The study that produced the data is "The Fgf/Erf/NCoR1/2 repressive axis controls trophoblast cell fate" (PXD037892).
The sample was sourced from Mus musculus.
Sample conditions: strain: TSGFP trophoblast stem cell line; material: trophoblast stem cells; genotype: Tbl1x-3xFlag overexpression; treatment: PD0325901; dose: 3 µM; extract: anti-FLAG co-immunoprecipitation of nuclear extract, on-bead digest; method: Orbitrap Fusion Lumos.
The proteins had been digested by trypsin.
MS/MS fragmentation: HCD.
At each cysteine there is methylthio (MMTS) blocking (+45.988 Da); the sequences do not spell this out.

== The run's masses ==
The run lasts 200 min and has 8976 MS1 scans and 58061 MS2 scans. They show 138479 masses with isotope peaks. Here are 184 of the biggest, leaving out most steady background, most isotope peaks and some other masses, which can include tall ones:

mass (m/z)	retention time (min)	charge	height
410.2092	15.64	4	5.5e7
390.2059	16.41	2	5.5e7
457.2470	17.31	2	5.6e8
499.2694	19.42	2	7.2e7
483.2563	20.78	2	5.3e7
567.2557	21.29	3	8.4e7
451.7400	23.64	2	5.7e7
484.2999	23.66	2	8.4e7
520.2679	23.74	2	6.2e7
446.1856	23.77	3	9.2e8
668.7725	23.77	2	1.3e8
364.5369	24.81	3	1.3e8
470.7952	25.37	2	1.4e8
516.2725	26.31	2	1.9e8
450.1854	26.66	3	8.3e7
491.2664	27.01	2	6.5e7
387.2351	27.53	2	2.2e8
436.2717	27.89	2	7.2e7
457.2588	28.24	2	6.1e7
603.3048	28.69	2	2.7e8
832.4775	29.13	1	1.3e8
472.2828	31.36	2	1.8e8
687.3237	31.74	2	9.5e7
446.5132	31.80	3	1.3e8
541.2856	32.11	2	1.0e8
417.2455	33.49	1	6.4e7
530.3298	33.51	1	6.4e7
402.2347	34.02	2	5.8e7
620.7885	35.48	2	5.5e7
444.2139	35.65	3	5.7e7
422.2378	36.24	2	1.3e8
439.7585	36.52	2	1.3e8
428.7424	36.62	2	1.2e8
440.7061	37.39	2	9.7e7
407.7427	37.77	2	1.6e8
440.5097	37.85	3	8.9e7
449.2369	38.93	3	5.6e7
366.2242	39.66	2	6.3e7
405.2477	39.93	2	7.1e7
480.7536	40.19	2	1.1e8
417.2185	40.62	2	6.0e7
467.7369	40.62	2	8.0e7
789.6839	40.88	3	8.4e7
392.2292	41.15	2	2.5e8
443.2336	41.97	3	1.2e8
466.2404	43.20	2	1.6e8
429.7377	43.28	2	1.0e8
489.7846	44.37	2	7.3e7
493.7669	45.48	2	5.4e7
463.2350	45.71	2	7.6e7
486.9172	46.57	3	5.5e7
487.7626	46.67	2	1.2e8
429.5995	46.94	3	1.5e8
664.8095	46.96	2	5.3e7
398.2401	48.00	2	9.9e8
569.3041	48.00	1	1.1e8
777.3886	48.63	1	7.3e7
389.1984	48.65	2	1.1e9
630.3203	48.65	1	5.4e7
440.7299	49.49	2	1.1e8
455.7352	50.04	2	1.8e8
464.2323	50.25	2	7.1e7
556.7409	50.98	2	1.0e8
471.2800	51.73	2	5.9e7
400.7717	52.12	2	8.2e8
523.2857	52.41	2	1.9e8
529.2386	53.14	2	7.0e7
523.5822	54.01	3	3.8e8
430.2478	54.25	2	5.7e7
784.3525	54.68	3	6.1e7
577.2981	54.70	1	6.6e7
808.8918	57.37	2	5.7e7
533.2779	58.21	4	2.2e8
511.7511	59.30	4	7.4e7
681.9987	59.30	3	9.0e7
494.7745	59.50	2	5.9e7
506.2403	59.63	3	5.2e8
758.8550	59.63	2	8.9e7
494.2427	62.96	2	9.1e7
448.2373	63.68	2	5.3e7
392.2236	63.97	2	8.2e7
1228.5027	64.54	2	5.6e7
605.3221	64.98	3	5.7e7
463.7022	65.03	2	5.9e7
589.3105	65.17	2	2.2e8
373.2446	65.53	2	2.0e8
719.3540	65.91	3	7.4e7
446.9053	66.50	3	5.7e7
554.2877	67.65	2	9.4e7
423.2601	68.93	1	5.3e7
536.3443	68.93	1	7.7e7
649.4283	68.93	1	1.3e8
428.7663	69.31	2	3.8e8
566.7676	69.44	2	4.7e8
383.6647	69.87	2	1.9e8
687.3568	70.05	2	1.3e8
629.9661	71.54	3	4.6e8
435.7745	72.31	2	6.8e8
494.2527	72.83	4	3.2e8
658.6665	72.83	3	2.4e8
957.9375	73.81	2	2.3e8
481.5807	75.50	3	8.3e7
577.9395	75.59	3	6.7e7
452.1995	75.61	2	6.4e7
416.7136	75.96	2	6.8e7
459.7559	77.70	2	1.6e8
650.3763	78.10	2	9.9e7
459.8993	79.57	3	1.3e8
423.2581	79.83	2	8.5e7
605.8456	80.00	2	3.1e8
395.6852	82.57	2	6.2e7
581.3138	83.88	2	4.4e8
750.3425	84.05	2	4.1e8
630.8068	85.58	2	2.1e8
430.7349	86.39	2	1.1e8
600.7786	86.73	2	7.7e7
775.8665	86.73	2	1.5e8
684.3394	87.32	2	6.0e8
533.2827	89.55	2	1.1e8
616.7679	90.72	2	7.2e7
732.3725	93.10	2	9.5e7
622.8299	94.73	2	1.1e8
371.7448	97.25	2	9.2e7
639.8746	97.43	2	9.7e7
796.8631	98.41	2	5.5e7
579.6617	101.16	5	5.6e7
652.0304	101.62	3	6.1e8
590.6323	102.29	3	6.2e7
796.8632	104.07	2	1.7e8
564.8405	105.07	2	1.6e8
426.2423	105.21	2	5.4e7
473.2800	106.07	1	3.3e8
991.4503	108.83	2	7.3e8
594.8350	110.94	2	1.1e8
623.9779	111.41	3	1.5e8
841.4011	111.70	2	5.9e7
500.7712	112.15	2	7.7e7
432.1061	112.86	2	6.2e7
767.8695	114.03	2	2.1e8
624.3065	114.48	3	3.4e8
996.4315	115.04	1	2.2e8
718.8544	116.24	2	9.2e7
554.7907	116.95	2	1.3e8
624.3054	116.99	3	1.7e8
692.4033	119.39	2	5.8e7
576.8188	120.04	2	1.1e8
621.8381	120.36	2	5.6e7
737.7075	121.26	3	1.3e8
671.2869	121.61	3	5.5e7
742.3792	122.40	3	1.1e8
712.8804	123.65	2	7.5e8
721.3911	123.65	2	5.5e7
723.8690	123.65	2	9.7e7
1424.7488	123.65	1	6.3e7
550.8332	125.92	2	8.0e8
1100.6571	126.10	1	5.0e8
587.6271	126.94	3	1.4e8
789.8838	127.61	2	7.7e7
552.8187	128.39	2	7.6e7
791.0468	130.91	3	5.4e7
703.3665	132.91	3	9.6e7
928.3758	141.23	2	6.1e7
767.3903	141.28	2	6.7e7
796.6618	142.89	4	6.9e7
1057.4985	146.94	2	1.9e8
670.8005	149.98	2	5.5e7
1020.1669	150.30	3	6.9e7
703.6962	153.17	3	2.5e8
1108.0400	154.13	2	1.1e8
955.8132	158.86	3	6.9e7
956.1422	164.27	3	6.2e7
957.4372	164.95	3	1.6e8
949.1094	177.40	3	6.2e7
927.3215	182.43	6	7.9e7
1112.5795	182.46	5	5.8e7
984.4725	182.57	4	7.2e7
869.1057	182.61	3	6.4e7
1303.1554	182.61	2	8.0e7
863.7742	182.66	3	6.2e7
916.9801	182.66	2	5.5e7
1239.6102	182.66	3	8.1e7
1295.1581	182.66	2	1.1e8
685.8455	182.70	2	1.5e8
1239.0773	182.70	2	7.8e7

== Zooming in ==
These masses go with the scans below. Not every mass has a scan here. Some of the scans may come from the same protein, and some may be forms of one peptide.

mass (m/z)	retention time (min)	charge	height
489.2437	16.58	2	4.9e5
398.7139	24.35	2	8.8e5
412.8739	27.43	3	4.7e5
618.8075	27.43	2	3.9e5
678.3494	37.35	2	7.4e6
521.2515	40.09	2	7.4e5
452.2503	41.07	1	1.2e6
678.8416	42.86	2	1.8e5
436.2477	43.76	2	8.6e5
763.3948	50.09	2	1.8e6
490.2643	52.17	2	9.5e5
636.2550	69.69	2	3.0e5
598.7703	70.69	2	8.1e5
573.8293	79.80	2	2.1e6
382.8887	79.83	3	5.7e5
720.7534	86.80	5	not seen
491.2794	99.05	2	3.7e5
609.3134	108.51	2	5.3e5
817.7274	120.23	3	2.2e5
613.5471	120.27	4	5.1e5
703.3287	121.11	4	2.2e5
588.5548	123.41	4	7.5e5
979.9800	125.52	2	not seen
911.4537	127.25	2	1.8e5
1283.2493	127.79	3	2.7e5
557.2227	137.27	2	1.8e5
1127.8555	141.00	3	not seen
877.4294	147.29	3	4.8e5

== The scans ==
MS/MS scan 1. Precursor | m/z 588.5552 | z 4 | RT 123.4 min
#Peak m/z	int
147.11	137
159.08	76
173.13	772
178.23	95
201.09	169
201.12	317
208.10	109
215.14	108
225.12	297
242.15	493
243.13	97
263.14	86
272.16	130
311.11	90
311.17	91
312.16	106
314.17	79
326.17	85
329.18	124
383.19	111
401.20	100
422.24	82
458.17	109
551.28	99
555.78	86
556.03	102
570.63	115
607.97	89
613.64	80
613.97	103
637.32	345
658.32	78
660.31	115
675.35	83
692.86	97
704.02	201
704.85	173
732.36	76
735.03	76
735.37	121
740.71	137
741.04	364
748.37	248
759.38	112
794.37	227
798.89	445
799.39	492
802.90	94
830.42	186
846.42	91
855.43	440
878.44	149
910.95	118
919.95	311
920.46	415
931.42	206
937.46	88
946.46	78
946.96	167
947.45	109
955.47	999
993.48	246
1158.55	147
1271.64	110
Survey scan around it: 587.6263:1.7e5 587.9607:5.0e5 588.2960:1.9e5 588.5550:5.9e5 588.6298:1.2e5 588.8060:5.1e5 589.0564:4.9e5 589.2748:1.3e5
Peak identities: 147.11 is y1 +K | 422.24 is y3 +FQ | 551.28 is y4 +E | 794.37 is y6 +NE | 931.42 is y7 +H | 1158.55 is y9 +NI | 1271.64 is y10 +L | 704.85 is y11²⁺ +H | 748.37 is y12²⁺ +S | 798.89 is y13²⁺ +T | 855.43 is y14²⁺ +L | 570.63 is y14³⁺ | 919.95 is y15²⁺ +E | 613.64 is y15³⁺ | 955.47 is y16²⁺ +A | 637.32 is y16³⁺ | 704.02 is y18³⁺ +SI | 242.15 is b2 +LQ | 329.18 is b3 +S | 846.42 is y14-H2O²⁺ | 910.95 is y15-H2O²⁺ | 946.46 is y16-H2O²⁺ | 946.96 is y16-NH3²⁺ | 225.12 is b2-NH3 | 311.17 is b3-H2O | 312.16 is b3-NH3 | 173.13 is internal SI-CO | 201.09 is internal AE | 201.12 is internal SI | 215.14 is internal LT | 243.13 is internal EL | 272.16 is internal SIA | 314.17 is internal IAE | 401.20 is internal SIAE | 613.97 is y15³⁺ isotope | 799.39 is y13²⁺ isotope | 920.46 is y15²⁺ isotope
Best candidate: LQSIAELTSHLNIHNEEFQK
How sure: very strong
Alternative assignments: none
From: Zinc finger protein 462 (Znf462, B1AWL2)

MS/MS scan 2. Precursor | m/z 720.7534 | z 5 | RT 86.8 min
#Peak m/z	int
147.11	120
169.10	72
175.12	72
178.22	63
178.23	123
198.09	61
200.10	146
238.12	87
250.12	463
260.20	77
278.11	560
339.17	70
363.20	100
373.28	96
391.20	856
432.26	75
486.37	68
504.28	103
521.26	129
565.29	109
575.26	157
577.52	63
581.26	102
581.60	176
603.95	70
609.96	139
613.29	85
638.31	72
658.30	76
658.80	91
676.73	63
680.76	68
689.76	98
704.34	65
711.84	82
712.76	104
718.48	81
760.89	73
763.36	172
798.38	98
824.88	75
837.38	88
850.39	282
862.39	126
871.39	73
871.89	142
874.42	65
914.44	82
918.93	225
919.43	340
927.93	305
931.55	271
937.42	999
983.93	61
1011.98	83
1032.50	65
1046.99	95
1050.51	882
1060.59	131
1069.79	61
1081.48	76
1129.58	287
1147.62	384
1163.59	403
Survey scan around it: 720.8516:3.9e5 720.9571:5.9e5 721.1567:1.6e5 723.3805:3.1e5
Peak identities: 147.11 is y1 +K | 260.20 is y2 +L | 373.28 is y3 +L | 486.37 is y4 +I | 931.55 is y9 | 1060.59 is y10 +E | 1147.62 is y11 +S | 1081.48 is b10 | 658.30 is b12²⁺ +PH | 871.39 is b16²⁺ | 581.26 is b16³⁺ | 927.93 is b17²⁺ +L | 1011.98 is b19²⁺ +PA | 862.39 is b16-H2O²⁺ | 918.93 is b17-H2O²⁺ | 919.43 is b17-NH3²⁺ | 1046.99 is b20-NH3²⁺ | 581.60 is b16³⁺ isotope | 658.80 is b12²⁺ isotope | 871.89 is b16²⁺ isotope
Best candidate: DSDPHHHLAAPHQPNSLPASNTQSEGSDSVILLK
How sure: strong
Alternative assignments: none
From: Sentrin-specific protease 1 (Senp1, P59110)

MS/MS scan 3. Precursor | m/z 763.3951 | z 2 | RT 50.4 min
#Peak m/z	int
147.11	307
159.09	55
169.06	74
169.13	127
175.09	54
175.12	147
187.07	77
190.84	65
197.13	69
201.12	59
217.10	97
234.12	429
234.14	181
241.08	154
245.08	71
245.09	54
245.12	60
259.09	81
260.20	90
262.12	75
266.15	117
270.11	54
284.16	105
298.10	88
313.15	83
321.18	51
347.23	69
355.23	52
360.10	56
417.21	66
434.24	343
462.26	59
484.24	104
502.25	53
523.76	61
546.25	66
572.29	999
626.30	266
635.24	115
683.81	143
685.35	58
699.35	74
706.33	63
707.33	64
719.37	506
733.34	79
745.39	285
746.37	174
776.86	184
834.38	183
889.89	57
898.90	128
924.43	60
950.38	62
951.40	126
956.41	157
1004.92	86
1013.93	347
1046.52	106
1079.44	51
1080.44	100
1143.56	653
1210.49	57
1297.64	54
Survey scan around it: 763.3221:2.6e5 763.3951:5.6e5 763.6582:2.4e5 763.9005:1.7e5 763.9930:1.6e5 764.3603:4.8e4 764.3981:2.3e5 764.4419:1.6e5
Peak identities: 147.11 is y1 +K | 1046.52 is y11 | 523.76 is y11²⁺ | 1143.56 is y12 +P | 572.29 is y12²⁺ | 284.16 is b3 +VSP | 266.15 is b3-H2O
Best candidate: VSPVPPSGTAAGTEQK
How sure: weak
Alternative assignments: none
From: Zinc finger protein 462 (Znf462, B1AWL2), if the peptide is right

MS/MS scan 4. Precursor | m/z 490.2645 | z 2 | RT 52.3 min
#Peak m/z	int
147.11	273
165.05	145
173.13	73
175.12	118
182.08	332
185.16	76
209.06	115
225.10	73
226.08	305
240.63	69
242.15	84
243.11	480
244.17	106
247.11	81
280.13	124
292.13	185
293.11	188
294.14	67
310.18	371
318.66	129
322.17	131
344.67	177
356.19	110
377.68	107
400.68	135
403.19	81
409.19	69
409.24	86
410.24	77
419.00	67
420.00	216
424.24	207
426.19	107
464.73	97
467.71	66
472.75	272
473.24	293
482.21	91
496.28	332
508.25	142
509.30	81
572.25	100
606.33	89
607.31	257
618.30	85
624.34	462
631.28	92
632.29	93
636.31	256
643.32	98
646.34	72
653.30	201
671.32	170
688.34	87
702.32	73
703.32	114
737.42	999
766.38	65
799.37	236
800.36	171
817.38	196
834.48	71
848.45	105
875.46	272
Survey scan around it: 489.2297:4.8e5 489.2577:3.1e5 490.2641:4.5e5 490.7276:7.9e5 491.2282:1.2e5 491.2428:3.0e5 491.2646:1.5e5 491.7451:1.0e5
Peak identities: 147.11 is y1 +K | 310.18 is y2 +Y | 409.24 is y3 +V | 496.28 is y4 +S | 624.34 is y5 +Q | 737.42 is y6 +L | 243.11 is b2 +NQ | 356.19 is b3 +L | 606.33 is y5-H2O | 607.31 is y5-NH3 | 848.45 is y7-NH3 | 424.24 is y7-H2O²⁺ | 225.10 is b2-H2O | 226.08 is b2-NH3
Best candidate: NQLQSVYK
How sure: very strong
Alternative assignments: none
From: Polycomb group RING finger protein 1 (Pcgf1, Q8R023)

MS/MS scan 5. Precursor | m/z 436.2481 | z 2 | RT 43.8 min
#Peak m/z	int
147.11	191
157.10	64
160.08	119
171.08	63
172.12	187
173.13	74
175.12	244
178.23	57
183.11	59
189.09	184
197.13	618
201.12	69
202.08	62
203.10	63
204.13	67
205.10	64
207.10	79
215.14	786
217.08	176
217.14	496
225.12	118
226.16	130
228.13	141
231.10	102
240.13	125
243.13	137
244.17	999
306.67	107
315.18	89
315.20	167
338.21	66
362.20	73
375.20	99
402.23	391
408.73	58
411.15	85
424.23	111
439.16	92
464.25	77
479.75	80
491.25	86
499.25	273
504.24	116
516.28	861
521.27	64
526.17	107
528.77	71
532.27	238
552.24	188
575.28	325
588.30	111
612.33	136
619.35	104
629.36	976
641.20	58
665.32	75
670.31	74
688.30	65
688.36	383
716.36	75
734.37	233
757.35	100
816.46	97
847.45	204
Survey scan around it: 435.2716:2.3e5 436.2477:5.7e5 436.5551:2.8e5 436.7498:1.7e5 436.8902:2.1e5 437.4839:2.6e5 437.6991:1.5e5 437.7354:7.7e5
Peak identities: 147.11 is y1 +K | 244.17 is y2 +P | 315.20 is y3 +A | 402.23 is y4 +S | 516.28 is y5 +N | 629.36 is y6 +L | 315.18 is y6²⁺ | 243.13 is b2 +EI | 226.16 is y2-H2O | 499.25 is y5-NH3 | 612.33 is y6-NH3 | 306.67 is y6-NH3²⁺ | 225.12 is b2-H2O | 338.21 is b3-H2O | 215.14 is a2 | 202.08 is internal NS | 228.13 is internal LN
Best candidate: EILNSAPK
How sure: very strong
Alternative assignments: none
From: Zinc finger protein 462 (Znf462, B1AWL2)

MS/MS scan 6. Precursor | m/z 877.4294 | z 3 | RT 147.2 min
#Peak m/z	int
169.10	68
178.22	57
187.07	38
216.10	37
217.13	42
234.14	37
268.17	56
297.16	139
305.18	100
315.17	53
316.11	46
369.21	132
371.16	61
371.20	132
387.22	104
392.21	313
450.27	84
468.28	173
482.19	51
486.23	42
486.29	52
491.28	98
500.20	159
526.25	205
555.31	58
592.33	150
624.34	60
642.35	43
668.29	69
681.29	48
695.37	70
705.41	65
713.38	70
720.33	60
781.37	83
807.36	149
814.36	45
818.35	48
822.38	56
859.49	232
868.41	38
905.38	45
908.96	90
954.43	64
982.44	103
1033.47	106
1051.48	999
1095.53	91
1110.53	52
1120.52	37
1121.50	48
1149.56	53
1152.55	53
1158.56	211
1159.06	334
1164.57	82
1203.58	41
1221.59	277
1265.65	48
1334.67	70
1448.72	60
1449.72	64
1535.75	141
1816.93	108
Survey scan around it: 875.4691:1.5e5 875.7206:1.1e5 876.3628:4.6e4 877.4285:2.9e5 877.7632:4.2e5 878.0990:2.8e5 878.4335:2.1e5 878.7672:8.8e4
Peak identities: 234.14 is y2 +SK | 371.20 is y3 +H | 486.23 is y4 +D | 720.33 is y6 +SF | 807.36 is y7 +S | 954.43 is y8 +F | 1051.48 is y9 +P | 526.25 is y9²⁺ | 1164.57 is y10 +L | 1221.59 is y11 +G | 1334.67 is y12 +L | 1448.72 is y13 +N | 1535.75 is y14 +S | 1816.93 is y17 +PAL | 908.96 is y17²⁺ | 1158.56 is y22²⁺ | 315.17 is b3 +VSQ | 814.36 is b8 | 982.44 is b10 +PA | 1095.53 is b11 +L | 1033.47 is y9-H2O | 1203.58 is y11-H2O | 1149.56 is y22-H2O²⁺ | 169.10 is b2-H2O | 297.16 is b3-H2O | 668.29 is b7-NH3 | 187.07 is internal GE | 216.10 is internal SQ | 268.17 is internal GLP | 316.11 is internal GEE | 369.21 is internal PALS | 371.16 is internal PSGE | 500.20 is internal PSGEE | 681.29 is internal PFSSFD | 1159.06 is y22²⁺ isotope | 1449.72 is y13 isotope
Best candidate: VSQPSGEEPALSNLGLPFSSFDHSK
How sure: very strong
Alternative assignments: none
From: Polycomb group RING finger protein 1 (Pcgf1, Q8R023)

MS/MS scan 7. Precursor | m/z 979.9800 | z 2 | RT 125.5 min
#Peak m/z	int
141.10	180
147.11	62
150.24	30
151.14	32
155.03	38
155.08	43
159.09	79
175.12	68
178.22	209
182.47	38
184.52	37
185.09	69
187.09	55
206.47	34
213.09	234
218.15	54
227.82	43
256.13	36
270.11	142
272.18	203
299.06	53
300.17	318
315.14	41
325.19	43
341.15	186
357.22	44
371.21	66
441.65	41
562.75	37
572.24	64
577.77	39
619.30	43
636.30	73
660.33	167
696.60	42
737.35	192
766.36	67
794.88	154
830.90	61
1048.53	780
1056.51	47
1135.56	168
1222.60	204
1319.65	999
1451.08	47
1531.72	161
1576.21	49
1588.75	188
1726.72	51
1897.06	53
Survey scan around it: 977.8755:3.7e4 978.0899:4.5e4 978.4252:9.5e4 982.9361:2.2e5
Peak identities: 147.11 is y1 +K | 218.15 is y2 +A | 636.30 is y6 | 1048.53 is y10 | 1135.56 is y11 +S | 1319.65 is y13 +PS | 660.33 is y13²⁺ | 1531.72 is y15 +PD | 766.36 is y15²⁺ | 1588.75 is y16 +G | 794.88 is y16²⁺ | 300.17 is b2 +LW | 371.21 is b3 +A | 737.35 is b7 | 1222.60 is b12 | 272.18 is a2 | 155.08 is internal GP | 185.09 is internal PS | 213.09 is internal PD | 270.11 is internal GPD | 315.14 is internal WAG | 341.15 is internal AGPD | 159.09 is imm. W
Best candidate: LWAGPDPSSPTLTMSAEAK
How sure: very strong
Alternative assignments: none
From: Zinc finger protein 462 (Znf462, B1AWL2)

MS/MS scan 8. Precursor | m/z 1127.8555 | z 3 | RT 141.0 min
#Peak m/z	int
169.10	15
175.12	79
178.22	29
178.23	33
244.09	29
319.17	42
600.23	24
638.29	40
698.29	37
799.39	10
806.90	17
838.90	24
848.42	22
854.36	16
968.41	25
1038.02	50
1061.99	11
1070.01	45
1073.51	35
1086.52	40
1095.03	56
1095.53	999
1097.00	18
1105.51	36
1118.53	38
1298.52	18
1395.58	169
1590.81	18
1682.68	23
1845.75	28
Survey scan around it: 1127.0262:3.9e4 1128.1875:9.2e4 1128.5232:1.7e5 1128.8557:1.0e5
Peak identities: 175.12 is y1 +R | 319.17 is y3 +SG | 638.29 is y6 +FGD | 854.36 is y8 +TD | 968.41 is y9 +N | 1298.52 is y12 +SNE | 1395.58 is y13 +P | 698.29 is y13²⁺ | 1682.68 is y16 +GTE | 1845.75 is y17 +Y | 244.09 is b2 +DQ | 799.39 is b8
Best candidate: DQVSNAALLNTQPAIYGTEPSNENTDFGDSGR
How sure: strong
Alternative assignments: none
From: Zinc finger protein 462 (Znf462, B1AWL2)

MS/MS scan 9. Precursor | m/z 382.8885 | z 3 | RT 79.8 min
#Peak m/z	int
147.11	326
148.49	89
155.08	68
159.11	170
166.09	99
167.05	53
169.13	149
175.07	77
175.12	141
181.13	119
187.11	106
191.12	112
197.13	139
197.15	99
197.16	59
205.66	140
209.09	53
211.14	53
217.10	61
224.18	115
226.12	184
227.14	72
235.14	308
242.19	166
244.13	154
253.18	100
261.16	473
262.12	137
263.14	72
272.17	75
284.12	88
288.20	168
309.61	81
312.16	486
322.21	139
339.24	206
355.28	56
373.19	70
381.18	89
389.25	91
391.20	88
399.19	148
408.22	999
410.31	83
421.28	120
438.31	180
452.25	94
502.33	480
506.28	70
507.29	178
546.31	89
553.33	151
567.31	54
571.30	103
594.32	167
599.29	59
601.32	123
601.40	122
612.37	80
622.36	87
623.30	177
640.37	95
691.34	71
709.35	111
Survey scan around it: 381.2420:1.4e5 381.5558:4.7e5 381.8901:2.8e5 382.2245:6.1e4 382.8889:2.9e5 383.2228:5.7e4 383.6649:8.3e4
Peak identities: 147.11 is y1 +K | 261.16 is y2 +N | 408.22 is y3 +F | 507.29 is y4 +V | 594.32 is y5 +S | 709.35 is y6 +D | 242.19 is b2 +KL | 339.24 is b3 +P | 438.31 is b4 +V | 553.33 is b5 +D | 640.37 is b6 +S | 244.13 is y2-NH3 | 391.20 is y3-NH3 | 691.34 is y6-H2O | 224.18 is b2-H2O | 322.21 is b3-NH3 | 421.28 is b4-NH3 | 211.14 is b4-NH3²⁺ | 622.36 is b6-H2O | 410.31 is a4 | 612.37 is a6 | 159.11 is internal SV-CO | 169.13 is internal PV-CO | 187.11 is internal SV | 197.13 is internal PV | 262.12 is internal FN | 312.16 is internal PVD | 399.19 is internal PVDS
Best candidate: KLPVDSVFNK
How sure: very strong
Alternative assignments: none
From: RNA-binding protein 25 (Rbm25, B2RY56)

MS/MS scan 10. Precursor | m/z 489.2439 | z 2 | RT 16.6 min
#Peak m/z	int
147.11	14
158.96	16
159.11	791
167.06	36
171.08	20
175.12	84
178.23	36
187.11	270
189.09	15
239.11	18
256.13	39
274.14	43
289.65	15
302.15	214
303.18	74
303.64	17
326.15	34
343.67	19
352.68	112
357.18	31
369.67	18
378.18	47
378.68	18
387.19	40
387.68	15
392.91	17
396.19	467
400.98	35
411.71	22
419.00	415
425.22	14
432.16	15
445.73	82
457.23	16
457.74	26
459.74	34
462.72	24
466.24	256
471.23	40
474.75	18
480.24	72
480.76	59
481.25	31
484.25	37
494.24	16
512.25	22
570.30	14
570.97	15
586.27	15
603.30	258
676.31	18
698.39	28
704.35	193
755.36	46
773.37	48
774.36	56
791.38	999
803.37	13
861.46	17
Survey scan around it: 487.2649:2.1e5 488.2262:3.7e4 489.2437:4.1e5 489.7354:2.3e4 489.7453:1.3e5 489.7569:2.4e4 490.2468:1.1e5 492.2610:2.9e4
Peak identities: 175.12 is y1 +R | 303.18 is y2 +Q | 466.24 is y3 +Y | 603.30 is y4 +H | 302.15 is y4²⁺ | 704.35 is y5 +T | 352.68 is y5²⁺ | 791.38 is y6 +S | 396.19 is y6²⁺ | 445.73 is y7²⁺ +V | 187.11 is b2 +SV | 274.14 is b3 +S | 512.25 is b5 +TH | 803.37 is b7 +YQ | 586.27 is y4-NH3 | 343.67 is y5-H2O²⁺ | 773.37 is y6-H2O | 774.36 is y6-NH3 | 387.19 is y6-H2O²⁺ | 387.68 is y6-NH3²⁺ | 256.13 is b3-H2O | 357.18 is b4-H2O | 494.24 is b5-H2O | 159.11 is a2 | 484.25 is a5 | 480.24 is precursor-H2O²⁺ | 171.08 is internal ST-H2O | 189.09 is internal ST | 239.11 is internal TH | 326.15 is internal STH | 425.22 is internal VSTH
Best candidate: SVSTHYQR
How sure: very strong
Alternative assignments: none
From: Zinc finger protein 462 (Znf462, B1AWL2)

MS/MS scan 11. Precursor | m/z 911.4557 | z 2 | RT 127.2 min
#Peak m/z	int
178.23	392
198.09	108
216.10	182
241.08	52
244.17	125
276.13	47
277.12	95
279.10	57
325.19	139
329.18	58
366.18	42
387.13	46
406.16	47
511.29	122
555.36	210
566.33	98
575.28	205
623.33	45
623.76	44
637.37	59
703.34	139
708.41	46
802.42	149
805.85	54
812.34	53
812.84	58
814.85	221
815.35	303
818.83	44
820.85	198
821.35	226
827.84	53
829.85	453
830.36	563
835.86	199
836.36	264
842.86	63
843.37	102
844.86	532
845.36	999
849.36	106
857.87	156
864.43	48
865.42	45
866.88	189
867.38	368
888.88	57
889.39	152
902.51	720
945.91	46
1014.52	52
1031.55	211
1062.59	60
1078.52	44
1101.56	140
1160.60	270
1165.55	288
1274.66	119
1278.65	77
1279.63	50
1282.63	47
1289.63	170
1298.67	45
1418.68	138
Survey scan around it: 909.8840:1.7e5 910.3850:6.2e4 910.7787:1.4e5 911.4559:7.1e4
Peak identities: 244.17 is y2 +PK | 575.28 is y5 +PM(ox)S | 703.34 is y7 +GA | 802.42 is y8 +V | 1078.52 is y10 +FE | 1165.55 is y11 +S | 1278.65 is y12 +L | 216.10 is b3 +GSA | 329.18 is b4 +L | 511.29 is y5-CH4SO | 1014.52 is y10-CH4SO | 198.09 is b3-H2O | 1101.56 is b11-H2O
Best candidate: GSALSQLSFEVGAPM(ox)SPK
How sure: strong
Alternative assignments: none
From: Zinc finger protein 462 (Znf462, B1AWL2)
Likely also present: GAFEEEEEPSYPILGR, charge 2, m/z 911.93; its peaks: 276.13 is b3 | 555.36 is y5 | 902.51 is y8 | 1031.55 is y9 | 1160.60 is y10 | 1289.63 is y11 | 1418.68 is y12

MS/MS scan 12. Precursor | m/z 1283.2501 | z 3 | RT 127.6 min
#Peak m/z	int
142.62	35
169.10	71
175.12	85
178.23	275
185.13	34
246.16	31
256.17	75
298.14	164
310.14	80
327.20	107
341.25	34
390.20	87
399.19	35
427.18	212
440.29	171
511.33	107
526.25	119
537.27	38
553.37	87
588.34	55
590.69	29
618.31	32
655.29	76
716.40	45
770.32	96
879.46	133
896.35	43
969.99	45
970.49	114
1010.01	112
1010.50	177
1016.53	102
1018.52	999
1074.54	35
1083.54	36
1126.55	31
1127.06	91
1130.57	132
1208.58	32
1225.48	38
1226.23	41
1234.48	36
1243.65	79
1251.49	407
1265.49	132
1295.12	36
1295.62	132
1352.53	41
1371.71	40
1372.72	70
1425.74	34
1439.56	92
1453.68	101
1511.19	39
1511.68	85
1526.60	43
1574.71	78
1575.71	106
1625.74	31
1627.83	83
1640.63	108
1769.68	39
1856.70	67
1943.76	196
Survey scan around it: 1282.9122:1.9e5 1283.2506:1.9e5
Peak identities: 175.12 is y1 +R | 246.16 is y2 +A | 588.34 is y6 | 716.40 is y7 +Q | 879.46 is y8 +Y | 1016.53 is y9 +H | 1130.57 is y10 +N | 1243.65 is y11 +L | 1371.71 is y12 +Q | 1627.83 is y14 +QQ | 969.99 is y17²⁺ +PDV | 1018.52 is y18²⁺ +P | 1126.55 is y20²⁺ +SE | 1295.12 is y23²⁺ +SSY | 1010.01 is y18-NH3²⁺ | 1074.54 is y19-NH3²⁺ | 256.17 is internal AAL | 298.14 is internal PAE | 310.14 is internal PPD | 327.20 is internal AALA | 399.19 is internal TPAE | 427.18 is internal PAEE | 526.25 is internal PAEEV | 537.27 is internal PPDVQ | 655.29 is internal PAEEVE | 970.49 is y17²⁺ isotope | 1010.50 is y18-NH3²⁺ isotope | 1127.06 is y20²⁺ isotope | 1295.62 is y23²⁺ isotope | 1372.72 is y12 isotope
Best candidate: ATPAEEVEDSNDSSYSEPPDVQQQLNHYQSAALAR as its M+1 isotope
How sure: moderate
Alternative assignments: ATPAEEVEDSN(deam)DSSYSEPPDVQQQLNHYQSAALAR [very weak]
From: Zinc finger protein 462 (Znf462, B1AWL2)

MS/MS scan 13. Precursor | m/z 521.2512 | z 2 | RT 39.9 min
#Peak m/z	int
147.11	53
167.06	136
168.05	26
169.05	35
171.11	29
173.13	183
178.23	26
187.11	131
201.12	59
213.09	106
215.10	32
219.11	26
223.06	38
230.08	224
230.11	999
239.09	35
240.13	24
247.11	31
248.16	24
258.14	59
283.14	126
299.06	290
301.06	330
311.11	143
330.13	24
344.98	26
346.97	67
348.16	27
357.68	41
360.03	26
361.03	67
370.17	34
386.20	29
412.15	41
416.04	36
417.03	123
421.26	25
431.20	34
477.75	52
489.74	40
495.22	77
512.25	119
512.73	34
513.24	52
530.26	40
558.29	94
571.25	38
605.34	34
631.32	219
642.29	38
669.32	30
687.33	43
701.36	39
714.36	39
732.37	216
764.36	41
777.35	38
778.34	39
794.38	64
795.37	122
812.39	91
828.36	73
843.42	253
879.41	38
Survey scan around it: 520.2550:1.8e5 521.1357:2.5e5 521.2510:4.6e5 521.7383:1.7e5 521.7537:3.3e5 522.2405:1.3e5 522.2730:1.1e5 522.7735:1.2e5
Peak identities: 230.11 is y2 +PN | 512.25 is y5 +PGQ | 171.11 is b2 +LG | 530.26 is b6 | 812.39 is b9 +PGQ | 213.09 is y2-NH3 | 495.22 is y5-NH3 | 513.24 is b6-NH3 | 794.38 is b9-H2O | 795.37 is b9-NH3 | 283.14 is internal PGQ | 370.17 is internal SPGQ
Best candidate: LGASNSPGQPN
How sure: weak
Alternative assignments: none
From: RNA-binding protein 25 (Rbm25, B2RY56), if the peptide is right

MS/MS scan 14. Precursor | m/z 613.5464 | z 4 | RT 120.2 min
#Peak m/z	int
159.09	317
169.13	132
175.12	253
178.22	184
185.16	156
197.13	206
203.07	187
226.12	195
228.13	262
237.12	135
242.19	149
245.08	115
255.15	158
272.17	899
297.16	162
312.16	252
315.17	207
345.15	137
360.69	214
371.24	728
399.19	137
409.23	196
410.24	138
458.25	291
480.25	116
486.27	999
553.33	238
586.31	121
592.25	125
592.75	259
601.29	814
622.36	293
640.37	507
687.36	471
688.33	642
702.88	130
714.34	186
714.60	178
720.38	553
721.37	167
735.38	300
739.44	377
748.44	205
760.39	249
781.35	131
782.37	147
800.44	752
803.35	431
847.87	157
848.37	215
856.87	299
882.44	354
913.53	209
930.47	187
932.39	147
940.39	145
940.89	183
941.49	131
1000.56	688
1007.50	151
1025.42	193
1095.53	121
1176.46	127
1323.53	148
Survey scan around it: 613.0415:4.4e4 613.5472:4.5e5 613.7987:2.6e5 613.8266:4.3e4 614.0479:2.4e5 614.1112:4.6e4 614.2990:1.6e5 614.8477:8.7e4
Compared with scan 9, this peptide measures about 1304.51 Da heavier. Recurring here: that scan's b2, b5 and b6.
Peak identities: 175.12 is y1 +R | 272.17 is y2 +P | 371.24 is y3 +V | 486.27 is y4 +D | 601.29 is y5 +D | 688.33 is y6 +S | 803.35 is y7 +D | 932.39 is y8 +E | 1176.46 is y10 +ED | 1323.53 is y11 +F | 856.87 is y14²⁺ +FNK | 242.19 is b2 +KL | 553.33 is b5 +PVD | 640.37 is b6 +S | 739.44 is b7 +V | 702.88 is b12²⁺ | 760.39 is b13²⁺ +D | 882.44 is b15²⁺ +ED | 255.15 is y2-NH3 | 847.87 is y14-H2O²⁺ | 622.36 is b6-H2O | 169.13 is internal PV-CO | 197.13 is internal PV | 203.07 is internal DS | 245.08 is internal ED | 312.16 is internal PVD | 399.19 is internal PVDS | 848.37 is y14-H2O²⁺ isotope
Best candidate: KLPVDSVFNKFEDEDSDDVPR
How sure: very strong
Alternative assignments: none
From: RNA-binding protein 25 (Rbm25, B2RY56)
Likely also present: LNSILTQPWR, charge 2, m/z 614.35; its peaks: 228.13 is b2 | 315.17 is b3 | 458.25 is y3 | 586.31 is y4 | 687.36 is y5 | 800.44 is y6 | 913.53 is y7 | 1000.56 is y8

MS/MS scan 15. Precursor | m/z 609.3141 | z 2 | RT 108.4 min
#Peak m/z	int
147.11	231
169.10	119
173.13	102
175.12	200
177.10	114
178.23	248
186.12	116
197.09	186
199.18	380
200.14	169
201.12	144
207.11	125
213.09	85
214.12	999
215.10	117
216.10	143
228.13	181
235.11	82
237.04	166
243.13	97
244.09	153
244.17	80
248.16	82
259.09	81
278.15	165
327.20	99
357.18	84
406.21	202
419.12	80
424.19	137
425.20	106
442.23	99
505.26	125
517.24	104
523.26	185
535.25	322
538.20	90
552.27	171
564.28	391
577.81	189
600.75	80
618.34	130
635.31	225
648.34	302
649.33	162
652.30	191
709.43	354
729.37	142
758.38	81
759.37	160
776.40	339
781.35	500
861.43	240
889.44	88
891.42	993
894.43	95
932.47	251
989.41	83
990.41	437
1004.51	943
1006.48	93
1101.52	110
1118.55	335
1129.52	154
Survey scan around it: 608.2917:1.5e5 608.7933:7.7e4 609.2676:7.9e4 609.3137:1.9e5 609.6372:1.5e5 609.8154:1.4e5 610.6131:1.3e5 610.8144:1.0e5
Peak identities: 147.11 is y1 +K | 278.15 is y2 +M | 406.21 is y3 +Q | 535.25 is y4 +E | 648.34 is y5 +L | 776.40 is y6 +Q | 891.42 is y7 +D | 1004.51 is y8 +L | 1118.55 is y9 +N | 214.12 is b2 +VN | 327.20 is b3 +L | 442.23 is b4 +D | 517.24 is y4-H2O | 758.38 is y6-H2O | 759.37 is y6-NH3 | 1101.52 is y9-NH3 | 197.09 is b2-NH3 | 425.20 is b4-NH3 | 552.27 is b5-H2O | 186.12 is a2 | 200.14 is internal NL-CO | 216.10 is internal DQ-CO | 228.13 is internal NL | 243.13 is internal LE | 244.09 is internal DQ | 357.18 is internal LDQ
Best candidate: VNLDQLEQMK
How sure: very strong
Alternative assignments: none
From: Zinc finger protein 462 (Znf462, B1AWL2)

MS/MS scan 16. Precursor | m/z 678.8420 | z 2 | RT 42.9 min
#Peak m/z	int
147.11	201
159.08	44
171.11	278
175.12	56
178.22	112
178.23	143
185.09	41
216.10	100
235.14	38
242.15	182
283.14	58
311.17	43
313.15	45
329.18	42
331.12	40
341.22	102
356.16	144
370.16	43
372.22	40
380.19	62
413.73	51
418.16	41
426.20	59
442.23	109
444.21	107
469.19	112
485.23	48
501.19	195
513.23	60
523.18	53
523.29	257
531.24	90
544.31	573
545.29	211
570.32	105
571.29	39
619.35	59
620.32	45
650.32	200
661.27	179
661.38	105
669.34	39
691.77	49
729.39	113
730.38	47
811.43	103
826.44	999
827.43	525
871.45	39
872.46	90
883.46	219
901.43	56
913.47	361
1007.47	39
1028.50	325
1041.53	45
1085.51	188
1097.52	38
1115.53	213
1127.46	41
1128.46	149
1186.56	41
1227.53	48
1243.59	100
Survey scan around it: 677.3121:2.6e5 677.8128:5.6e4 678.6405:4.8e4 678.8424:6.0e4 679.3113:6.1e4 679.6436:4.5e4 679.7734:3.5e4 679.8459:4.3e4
Peak identities: 147.11 is y1 +K | 544.31 is y5 | 729.39 is y7 +GQ | 826.44 is y8 +P | 413.73 is y8²⁺ | 913.47 is y9 +S | 1028.50 is y10 +N(deam) | 1115.53 is y11 +S | 1186.56 is y12 +A | 1243.59 is y13 +G | 171.11 is b2 +LG | 242.15 is b3 +A | 329.18 is b4 +S | 444.21 is b5 +N(deam) | 531.24 is b6 +S | 1097.52 is y11-H2O | 311.17 is b4-H2O | 426.20 is b5-H2O | 513.23 is b6-H2O | 159.08 is internal AS | 185.09 is internal SP | 216.10 is internal GAS | 283.14 is internal PGQ | 331.12 is internal GASN(deam) | 380.19 is internal PGQP
Best candidate: LGASN(deam)SPGQPNSVK
How sure: very strong
Alternative assignments: none
From: RNA-binding protein 25 (Rbm25, B2RY56)

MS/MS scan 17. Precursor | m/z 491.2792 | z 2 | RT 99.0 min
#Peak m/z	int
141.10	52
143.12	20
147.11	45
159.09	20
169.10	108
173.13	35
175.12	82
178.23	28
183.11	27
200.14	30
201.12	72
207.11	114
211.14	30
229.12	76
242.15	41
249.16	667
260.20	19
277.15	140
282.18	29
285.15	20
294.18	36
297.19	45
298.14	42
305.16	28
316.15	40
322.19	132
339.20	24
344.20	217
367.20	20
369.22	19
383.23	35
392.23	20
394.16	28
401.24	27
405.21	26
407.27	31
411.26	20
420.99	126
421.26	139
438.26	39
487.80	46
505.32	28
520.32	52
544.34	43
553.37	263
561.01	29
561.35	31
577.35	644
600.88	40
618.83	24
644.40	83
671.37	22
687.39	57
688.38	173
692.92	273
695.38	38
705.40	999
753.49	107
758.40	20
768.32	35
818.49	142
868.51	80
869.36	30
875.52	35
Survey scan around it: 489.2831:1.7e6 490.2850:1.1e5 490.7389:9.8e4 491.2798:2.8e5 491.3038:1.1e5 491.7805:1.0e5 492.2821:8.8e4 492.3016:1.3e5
Peak identities: 175.12 is y1 +R | 322.19 is y2 +F | 421.26 is y3 +V | 520.32 is y4 +V | 577.35 is y5 +G | 705.40 is y6 +Q | 818.49 is y7 +L | 277.15 is b2 +YL | 405.21 is b3 +Q | 305.16 is y2-NH3 | 688.38 is y6-NH3 | 401.24 is y7-NH3²⁺ | 249.16 is a2 | 242.15 is internal LQ | 285.15 is internal QGV
Best candidate: YLQGVVFR
How sure: very strong
Alternative assignments: none
From: Zinc finger protein 462 (Znf462, B1AWL2)

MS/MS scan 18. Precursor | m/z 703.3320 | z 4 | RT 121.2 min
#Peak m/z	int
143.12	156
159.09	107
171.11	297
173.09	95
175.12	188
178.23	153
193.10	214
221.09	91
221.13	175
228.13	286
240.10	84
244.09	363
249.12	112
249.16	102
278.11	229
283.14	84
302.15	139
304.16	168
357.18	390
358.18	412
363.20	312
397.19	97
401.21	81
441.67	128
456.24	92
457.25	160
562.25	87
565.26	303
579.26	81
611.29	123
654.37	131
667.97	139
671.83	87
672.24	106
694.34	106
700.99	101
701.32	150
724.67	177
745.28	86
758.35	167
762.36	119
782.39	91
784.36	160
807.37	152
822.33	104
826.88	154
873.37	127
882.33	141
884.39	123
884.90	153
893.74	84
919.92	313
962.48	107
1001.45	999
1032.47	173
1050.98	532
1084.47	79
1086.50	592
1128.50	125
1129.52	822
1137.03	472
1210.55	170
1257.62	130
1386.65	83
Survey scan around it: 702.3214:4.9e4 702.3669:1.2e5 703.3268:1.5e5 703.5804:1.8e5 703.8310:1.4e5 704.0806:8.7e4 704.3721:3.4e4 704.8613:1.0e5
Peak identities: 175.12 is y1 +R | 304.16 is y2 +E | 562.25 is y4 +EE | 822.33 is y6 +ME | 1032.47 is y8 +PL | 1129.52 is y9 +P | 565.26 is y9²⁺ | 1257.62 is y10 +K | 1386.65 is y11 +E | 762.36 is y12²⁺ +H | 826.88 is y13²⁺ +E | 884.39 is y14²⁺ +D | 919.92 is y15²⁺ +A | 1001.45 is y16²⁺ +Y | 667.97 is y16³⁺ | 1050.98 is y17²⁺ +V | 700.99 is y17³⁺ | 1086.50 is y18²⁺ +A | 724.67 is y18³⁺ | 1137.03 is y19²⁺ +T | 758.35 is y19³⁺ | 1210.55 is y20²⁺ +F | 807.37 is y20³⁺ | 171.11 is b2 +LG | 228.13 is b3 +G | 1128.50 is y19-NH3²⁺ | 143.12 is a2 | 173.09 is internal TA | 193.10 is internal GY-CO | 221.09 is internal GY | 221.13 is internal FT-CO | 249.12 is internal FT | 278.11 is internal GGY | 701.32 is y17³⁺ isotope | 884.90 is y14²⁺ isotope
Best candidate: LGGYFTAVYADEHEKPPLMEEEER
How sure: very strong
Alternative assignments: none
From: Zinc finger protein 462 (Znf462, B1AWL2)

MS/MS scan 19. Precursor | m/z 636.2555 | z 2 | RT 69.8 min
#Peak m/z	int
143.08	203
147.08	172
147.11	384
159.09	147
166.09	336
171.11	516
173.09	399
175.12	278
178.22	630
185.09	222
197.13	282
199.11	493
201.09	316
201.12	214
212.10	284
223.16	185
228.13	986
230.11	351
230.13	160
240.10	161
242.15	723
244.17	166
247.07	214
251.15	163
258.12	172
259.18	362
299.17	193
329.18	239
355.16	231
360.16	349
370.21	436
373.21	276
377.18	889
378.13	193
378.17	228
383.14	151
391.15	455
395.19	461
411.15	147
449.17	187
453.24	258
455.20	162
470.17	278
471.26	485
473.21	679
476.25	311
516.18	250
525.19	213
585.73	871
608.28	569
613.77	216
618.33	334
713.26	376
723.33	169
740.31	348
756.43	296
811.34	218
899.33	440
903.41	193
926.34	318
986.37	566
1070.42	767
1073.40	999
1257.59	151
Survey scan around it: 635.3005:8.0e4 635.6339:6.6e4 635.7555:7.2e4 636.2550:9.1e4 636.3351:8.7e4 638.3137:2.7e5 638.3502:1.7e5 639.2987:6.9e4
Peak identities: 147.11 is y1 +K | 383.14 is y3 +SC | 470.17 is y4 +S | 713.26 is y6 +NE | 899.33 is y7 +W | 986.37 is y8 +S | 1073.40 is y9 +S | 585.73 is y10²⁺ +P | 199.11 is b2 +TP | 355.16 is b4-H2O | 171.11 is a2 | 159.09 is imm. W
Best candidate: TPSSWNESSCK
How sure: very strong
Alternative assignments: none
From: Trinucleotide repeat-containing gene 6B protein (Tnrc6b, Q8BKI2)

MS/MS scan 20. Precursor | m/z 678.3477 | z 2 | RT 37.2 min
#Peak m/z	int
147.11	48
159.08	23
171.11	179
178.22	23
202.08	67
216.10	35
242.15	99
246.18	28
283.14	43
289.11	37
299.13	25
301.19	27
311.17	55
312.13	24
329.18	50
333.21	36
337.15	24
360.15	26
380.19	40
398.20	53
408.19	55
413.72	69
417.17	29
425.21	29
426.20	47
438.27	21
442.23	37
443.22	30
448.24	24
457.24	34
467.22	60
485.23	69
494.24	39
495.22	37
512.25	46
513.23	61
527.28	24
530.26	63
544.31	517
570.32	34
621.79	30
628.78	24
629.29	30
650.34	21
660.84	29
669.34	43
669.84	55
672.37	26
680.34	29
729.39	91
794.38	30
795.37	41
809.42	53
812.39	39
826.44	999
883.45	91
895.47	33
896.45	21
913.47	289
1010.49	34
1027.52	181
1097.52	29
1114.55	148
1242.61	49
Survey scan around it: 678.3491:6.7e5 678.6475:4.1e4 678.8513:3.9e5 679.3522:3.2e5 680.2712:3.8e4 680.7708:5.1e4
Relative to scan 16, this peptide measures about 0.99 Da lighter. Shared peaks include that scan's b3, b4, y1, y5, y7, y8, y8²⁺ and y9. Moved by the same mass: scan 16's b5 to 443.22, b6 to 530.26, y10 to 1027.52, y11 to 1114.55, y13 to 1242.61.
Peak identities: 147.11 is y1 +K | 246.18 is y2 +V | 333.21 is y3 +S | 544.31 is y5 +PN | 672.37 is y6 +Q | 729.39 is y7 +G | 826.44 is y8 +P | 413.72 is y8²⁺ | 913.47 is y9 +S | 457.24 is y9²⁺ | 1027.52 is y10 +N | 1114.55 is y11 +S | 1242.61 is y13 +GA | 171.11 is b2 +LG | 242.15 is b3 +A | 329.18 is b4 +S | 443.22 is b5 +N | 530.26 is b6 +S | 812.39 is b9 +PGQ | 527.28 is y5-NH3 | 809.42 is y8-NH3 | 895.47 is y9-H2O | 896.45 is y9-NH3 | 448.24 is y9-H2O²⁺ | 1010.49 is y10-NH3 | 1097.52 is y11-NH3 | 311.17 is b4-H2O | 425.21 is b5-H2O | 426.20 is b5-NH3 | 512.25 is b6-H2O | 513.23 is b6-NH3 | 794.38 is b9-H2O | 795.37 is b9-NH3 | 301.19 is a4 | 669.34 is precursor-H2O²⁺ | 159.08 is internal AS | 202.08 is internal SN | 216.10 is internal GAS | 283.14 is internal PGQ | 289.11 is internal SNS | 299.13 is internal NSP | 360.15 is internal ASNS | 380.19 is internal PGQP | 398.20 is internal PNSV | 494.24 is internal PGQPN | 669.84 is precursor-H2O²⁺ isotope
Best candidate: LGASNSPGQPNSVK
How sure: very strong
Alternative assignments: none
From: RNA-binding protein 25 (Rbm25, B2RY56)

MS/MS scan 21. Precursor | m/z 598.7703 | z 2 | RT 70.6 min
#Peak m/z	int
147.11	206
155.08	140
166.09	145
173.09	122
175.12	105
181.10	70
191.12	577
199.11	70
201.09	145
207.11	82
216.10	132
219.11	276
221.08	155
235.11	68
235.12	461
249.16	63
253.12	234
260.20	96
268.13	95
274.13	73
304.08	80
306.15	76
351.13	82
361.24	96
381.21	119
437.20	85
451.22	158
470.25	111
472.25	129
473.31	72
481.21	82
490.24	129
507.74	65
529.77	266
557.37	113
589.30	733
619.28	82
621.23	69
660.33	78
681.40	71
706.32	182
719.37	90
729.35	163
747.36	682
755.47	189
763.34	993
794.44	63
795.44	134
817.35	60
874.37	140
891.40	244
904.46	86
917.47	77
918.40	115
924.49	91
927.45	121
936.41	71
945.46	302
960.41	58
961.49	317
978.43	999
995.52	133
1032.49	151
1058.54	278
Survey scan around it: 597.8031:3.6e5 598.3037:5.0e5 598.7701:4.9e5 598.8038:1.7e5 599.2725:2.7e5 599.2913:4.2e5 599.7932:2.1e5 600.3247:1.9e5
Peak identities: 175.12 is y1 +R | 490.24 is y3 +WE | 619.28 is y4 +E | 706.32 is y5 +S | 763.34 is y6 +G | 891.40 is y7 +Q | 978.43 is y8 +S | 219.11 is b2 +AF | 306.15 is b3 +S | 874.37 is y7-NH3 | 437.20 is y7-H2O²⁺ | 960.41 is y8-H2O | 481.21 is y8-NH3²⁺ | 191.12 is a2
Best candidate: AFSQGSEWER
How sure: very strong
Alternative assignments: none
From: Zinc finger protein 462 (Znf462, B1AWL2)
Likely also present: HPGCPTPVTIK, charge 2, m/z 598.30; its peaks: 147.11 is y1 | 235.12 is b2 | 260.20 is y2 | 361.24 is y3 | 557.37 is y5 | 755.47 is y7 | 904.46 is y8 | 936.41 is b9 | 961.49 is y9 | 1058.54 is y10

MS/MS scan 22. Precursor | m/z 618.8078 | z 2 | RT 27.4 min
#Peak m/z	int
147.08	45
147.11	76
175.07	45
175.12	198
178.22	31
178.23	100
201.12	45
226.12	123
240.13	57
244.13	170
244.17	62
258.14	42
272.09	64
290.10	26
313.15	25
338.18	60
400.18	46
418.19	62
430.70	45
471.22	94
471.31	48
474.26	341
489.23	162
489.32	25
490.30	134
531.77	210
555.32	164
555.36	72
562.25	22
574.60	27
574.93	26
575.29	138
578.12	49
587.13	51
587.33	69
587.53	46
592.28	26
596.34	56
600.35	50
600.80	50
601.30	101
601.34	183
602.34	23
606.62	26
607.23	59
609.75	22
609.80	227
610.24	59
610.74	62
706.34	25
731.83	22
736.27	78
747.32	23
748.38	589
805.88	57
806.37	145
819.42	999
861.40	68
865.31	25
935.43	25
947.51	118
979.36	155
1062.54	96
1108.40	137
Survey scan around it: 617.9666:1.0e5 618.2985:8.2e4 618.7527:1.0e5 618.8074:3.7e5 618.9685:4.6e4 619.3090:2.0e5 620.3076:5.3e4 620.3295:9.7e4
Peak identities: 175.12 is y1 +R | 490.30 is y4 +TLT | 748.38 is y6 +EE | 819.42 is y7 +A | 947.51 is y8 +K | 474.26 is y8²⁺ | 1062.54 is y9 +D | 531.77 is y9²⁺ | 575.29 is y10²⁺ +S | 175.07 is b2 +SS | 290.10 is b3 +D | 418.19 is b4 +K | 489.23 is b5 +A | 747.32 is b7 +EE | 272.09 is b3-H2O | 400.18 is b4-H2O | 471.22 is b5-H2O | 147.08 is a2 | 609.80 is precursor-H2O²⁺ | 244.13 is internal DK
Best candidate: SSDKAEETLTR
How sure: very strong
Alternative assignments: none
From: ATP-dependent RNA helicase DDX50 (Ddx50, Q99MJ9)

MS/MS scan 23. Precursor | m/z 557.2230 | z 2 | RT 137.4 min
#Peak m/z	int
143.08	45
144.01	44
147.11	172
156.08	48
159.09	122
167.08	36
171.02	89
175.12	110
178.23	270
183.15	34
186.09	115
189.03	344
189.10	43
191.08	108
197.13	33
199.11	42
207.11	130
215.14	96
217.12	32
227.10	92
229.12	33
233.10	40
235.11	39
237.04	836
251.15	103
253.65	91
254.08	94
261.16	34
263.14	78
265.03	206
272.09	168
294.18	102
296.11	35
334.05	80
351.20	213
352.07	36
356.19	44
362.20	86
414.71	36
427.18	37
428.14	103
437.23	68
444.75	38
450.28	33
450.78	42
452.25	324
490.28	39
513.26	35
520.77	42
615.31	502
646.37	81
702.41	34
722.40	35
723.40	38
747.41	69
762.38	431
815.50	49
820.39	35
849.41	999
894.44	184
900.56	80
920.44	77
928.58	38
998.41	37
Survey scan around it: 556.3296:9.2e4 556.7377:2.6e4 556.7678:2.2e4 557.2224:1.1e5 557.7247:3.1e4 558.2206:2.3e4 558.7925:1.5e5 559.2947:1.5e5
Peak identities: 147.11 is y1 +K | 294.18 is y2 +F | 351.20 is y3 +G | 452.25 is y4 +T | 615.31 is y5 +Y | 762.38 is y6 +F | 849.41 is y7 +S | 998.41 is y8 +C | 265.03 is b2 +DC | 352.07 is b3 +S | 334.05 is b3-H2O | 237.04 is a2 | 207.11 is internal SF-CO | 235.11 is internal SF
Best candidate: DCSFYTGFK
How sure: very strong
Alternative assignments: none
From: Zinc finger protein 462 (Znf462, B1AWL2)

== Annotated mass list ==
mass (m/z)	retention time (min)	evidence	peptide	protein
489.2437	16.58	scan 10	SVSTHYQR	Znf462
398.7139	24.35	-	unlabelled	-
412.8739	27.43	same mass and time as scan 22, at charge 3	SSDKAEETLTR	Ddx50
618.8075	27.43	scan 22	SSDKAEETLTR	Ddx50
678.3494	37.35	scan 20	LGASNSPGQPNSVK	Rbm25
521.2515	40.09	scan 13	LGASNSPGQPN (uncertain)	Rbm25, if the peptide is right
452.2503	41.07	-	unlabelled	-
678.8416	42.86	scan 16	LGASN(deam)SPGQPNSVK	Rbm25
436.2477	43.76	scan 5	EILNSAPK	Znf462
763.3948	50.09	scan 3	VSPVPPSGTAAGTEQK (uncertain)	Znf462, if the peptide is right
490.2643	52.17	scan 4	NQLQSVYK	Pcgf1
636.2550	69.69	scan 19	TPSSWNESSCK	Tnrc6b
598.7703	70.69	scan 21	AFSQGSEWER	Znf462
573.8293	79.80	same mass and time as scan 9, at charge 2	KLPVDSVFNK	Rbm25
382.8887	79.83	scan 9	KLPVDSVFNK	Rbm25
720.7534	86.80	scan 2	DSDPHHHLAAPHQPNSLPASNTQSEGSDSVILLK	Senp1
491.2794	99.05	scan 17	YLQGVVFR	Znf462
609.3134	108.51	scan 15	VNLDQLEQMK	Znf462
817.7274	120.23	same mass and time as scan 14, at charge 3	KLPVDSVFNKFEDEDSDDVPR	Rbm25
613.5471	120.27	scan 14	KLPVDSVFNKFEDEDSDDVPR	Rbm25
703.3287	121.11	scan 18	LGGYFTAVYADEHEKPPLMEEEER	Znf462
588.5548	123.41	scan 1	LQSIAELTSHLNIHNEEFQK	Znf462
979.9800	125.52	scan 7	LWAGPDPSSPTLTMSAEAK	Znf462
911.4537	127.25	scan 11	GSALSQLSFEVGAPM(ox)SPK	Znf462
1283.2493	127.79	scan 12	ATPAEEVEDSNDSSYSEPPDVQQQLNHYQSAALAR as its M+1 isotope (uncertain)	Znf462
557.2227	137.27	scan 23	DCSFYTGFK	Znf462
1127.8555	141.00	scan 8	DQVSNAALLNTQPAIYGTEPSNENTDFGDSGR	Znf462
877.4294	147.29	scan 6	VSQPSGEEPALSNLGLPFSSFDHSK	Pcgf1

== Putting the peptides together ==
- Scans 1, 5, 7, 8, 10, 11, 12, 15, 17, 18, 21 and 23: 12 peptides of Zinc finger protein 462 (Znf462, B1AWL2). These scans cover residues 802-833, 849-856, 971-978, 1068-1085, 1338-1356, 1792-1815, 1890-1909, 2121-2155, 2213-2221, 2283-2290, 2352-2361 and 2411-2420 of its 2495 residues. Scan 3 may belong here too.
- Scans 4 and 6: 2 peptides of Polycomb group RING finger protein 1 (Pcgf1, Q8R023). These scans cover residues 17-24 and 135-159 of its 259 residues.
- Scans 9, 14, 16 and 20: 3 peptides of RNA-binding protein 25 (Rbm25, B2RY56). These scans cover residues 667-680 and 683-703 of its 838 residues. Scan 13 may belong here too.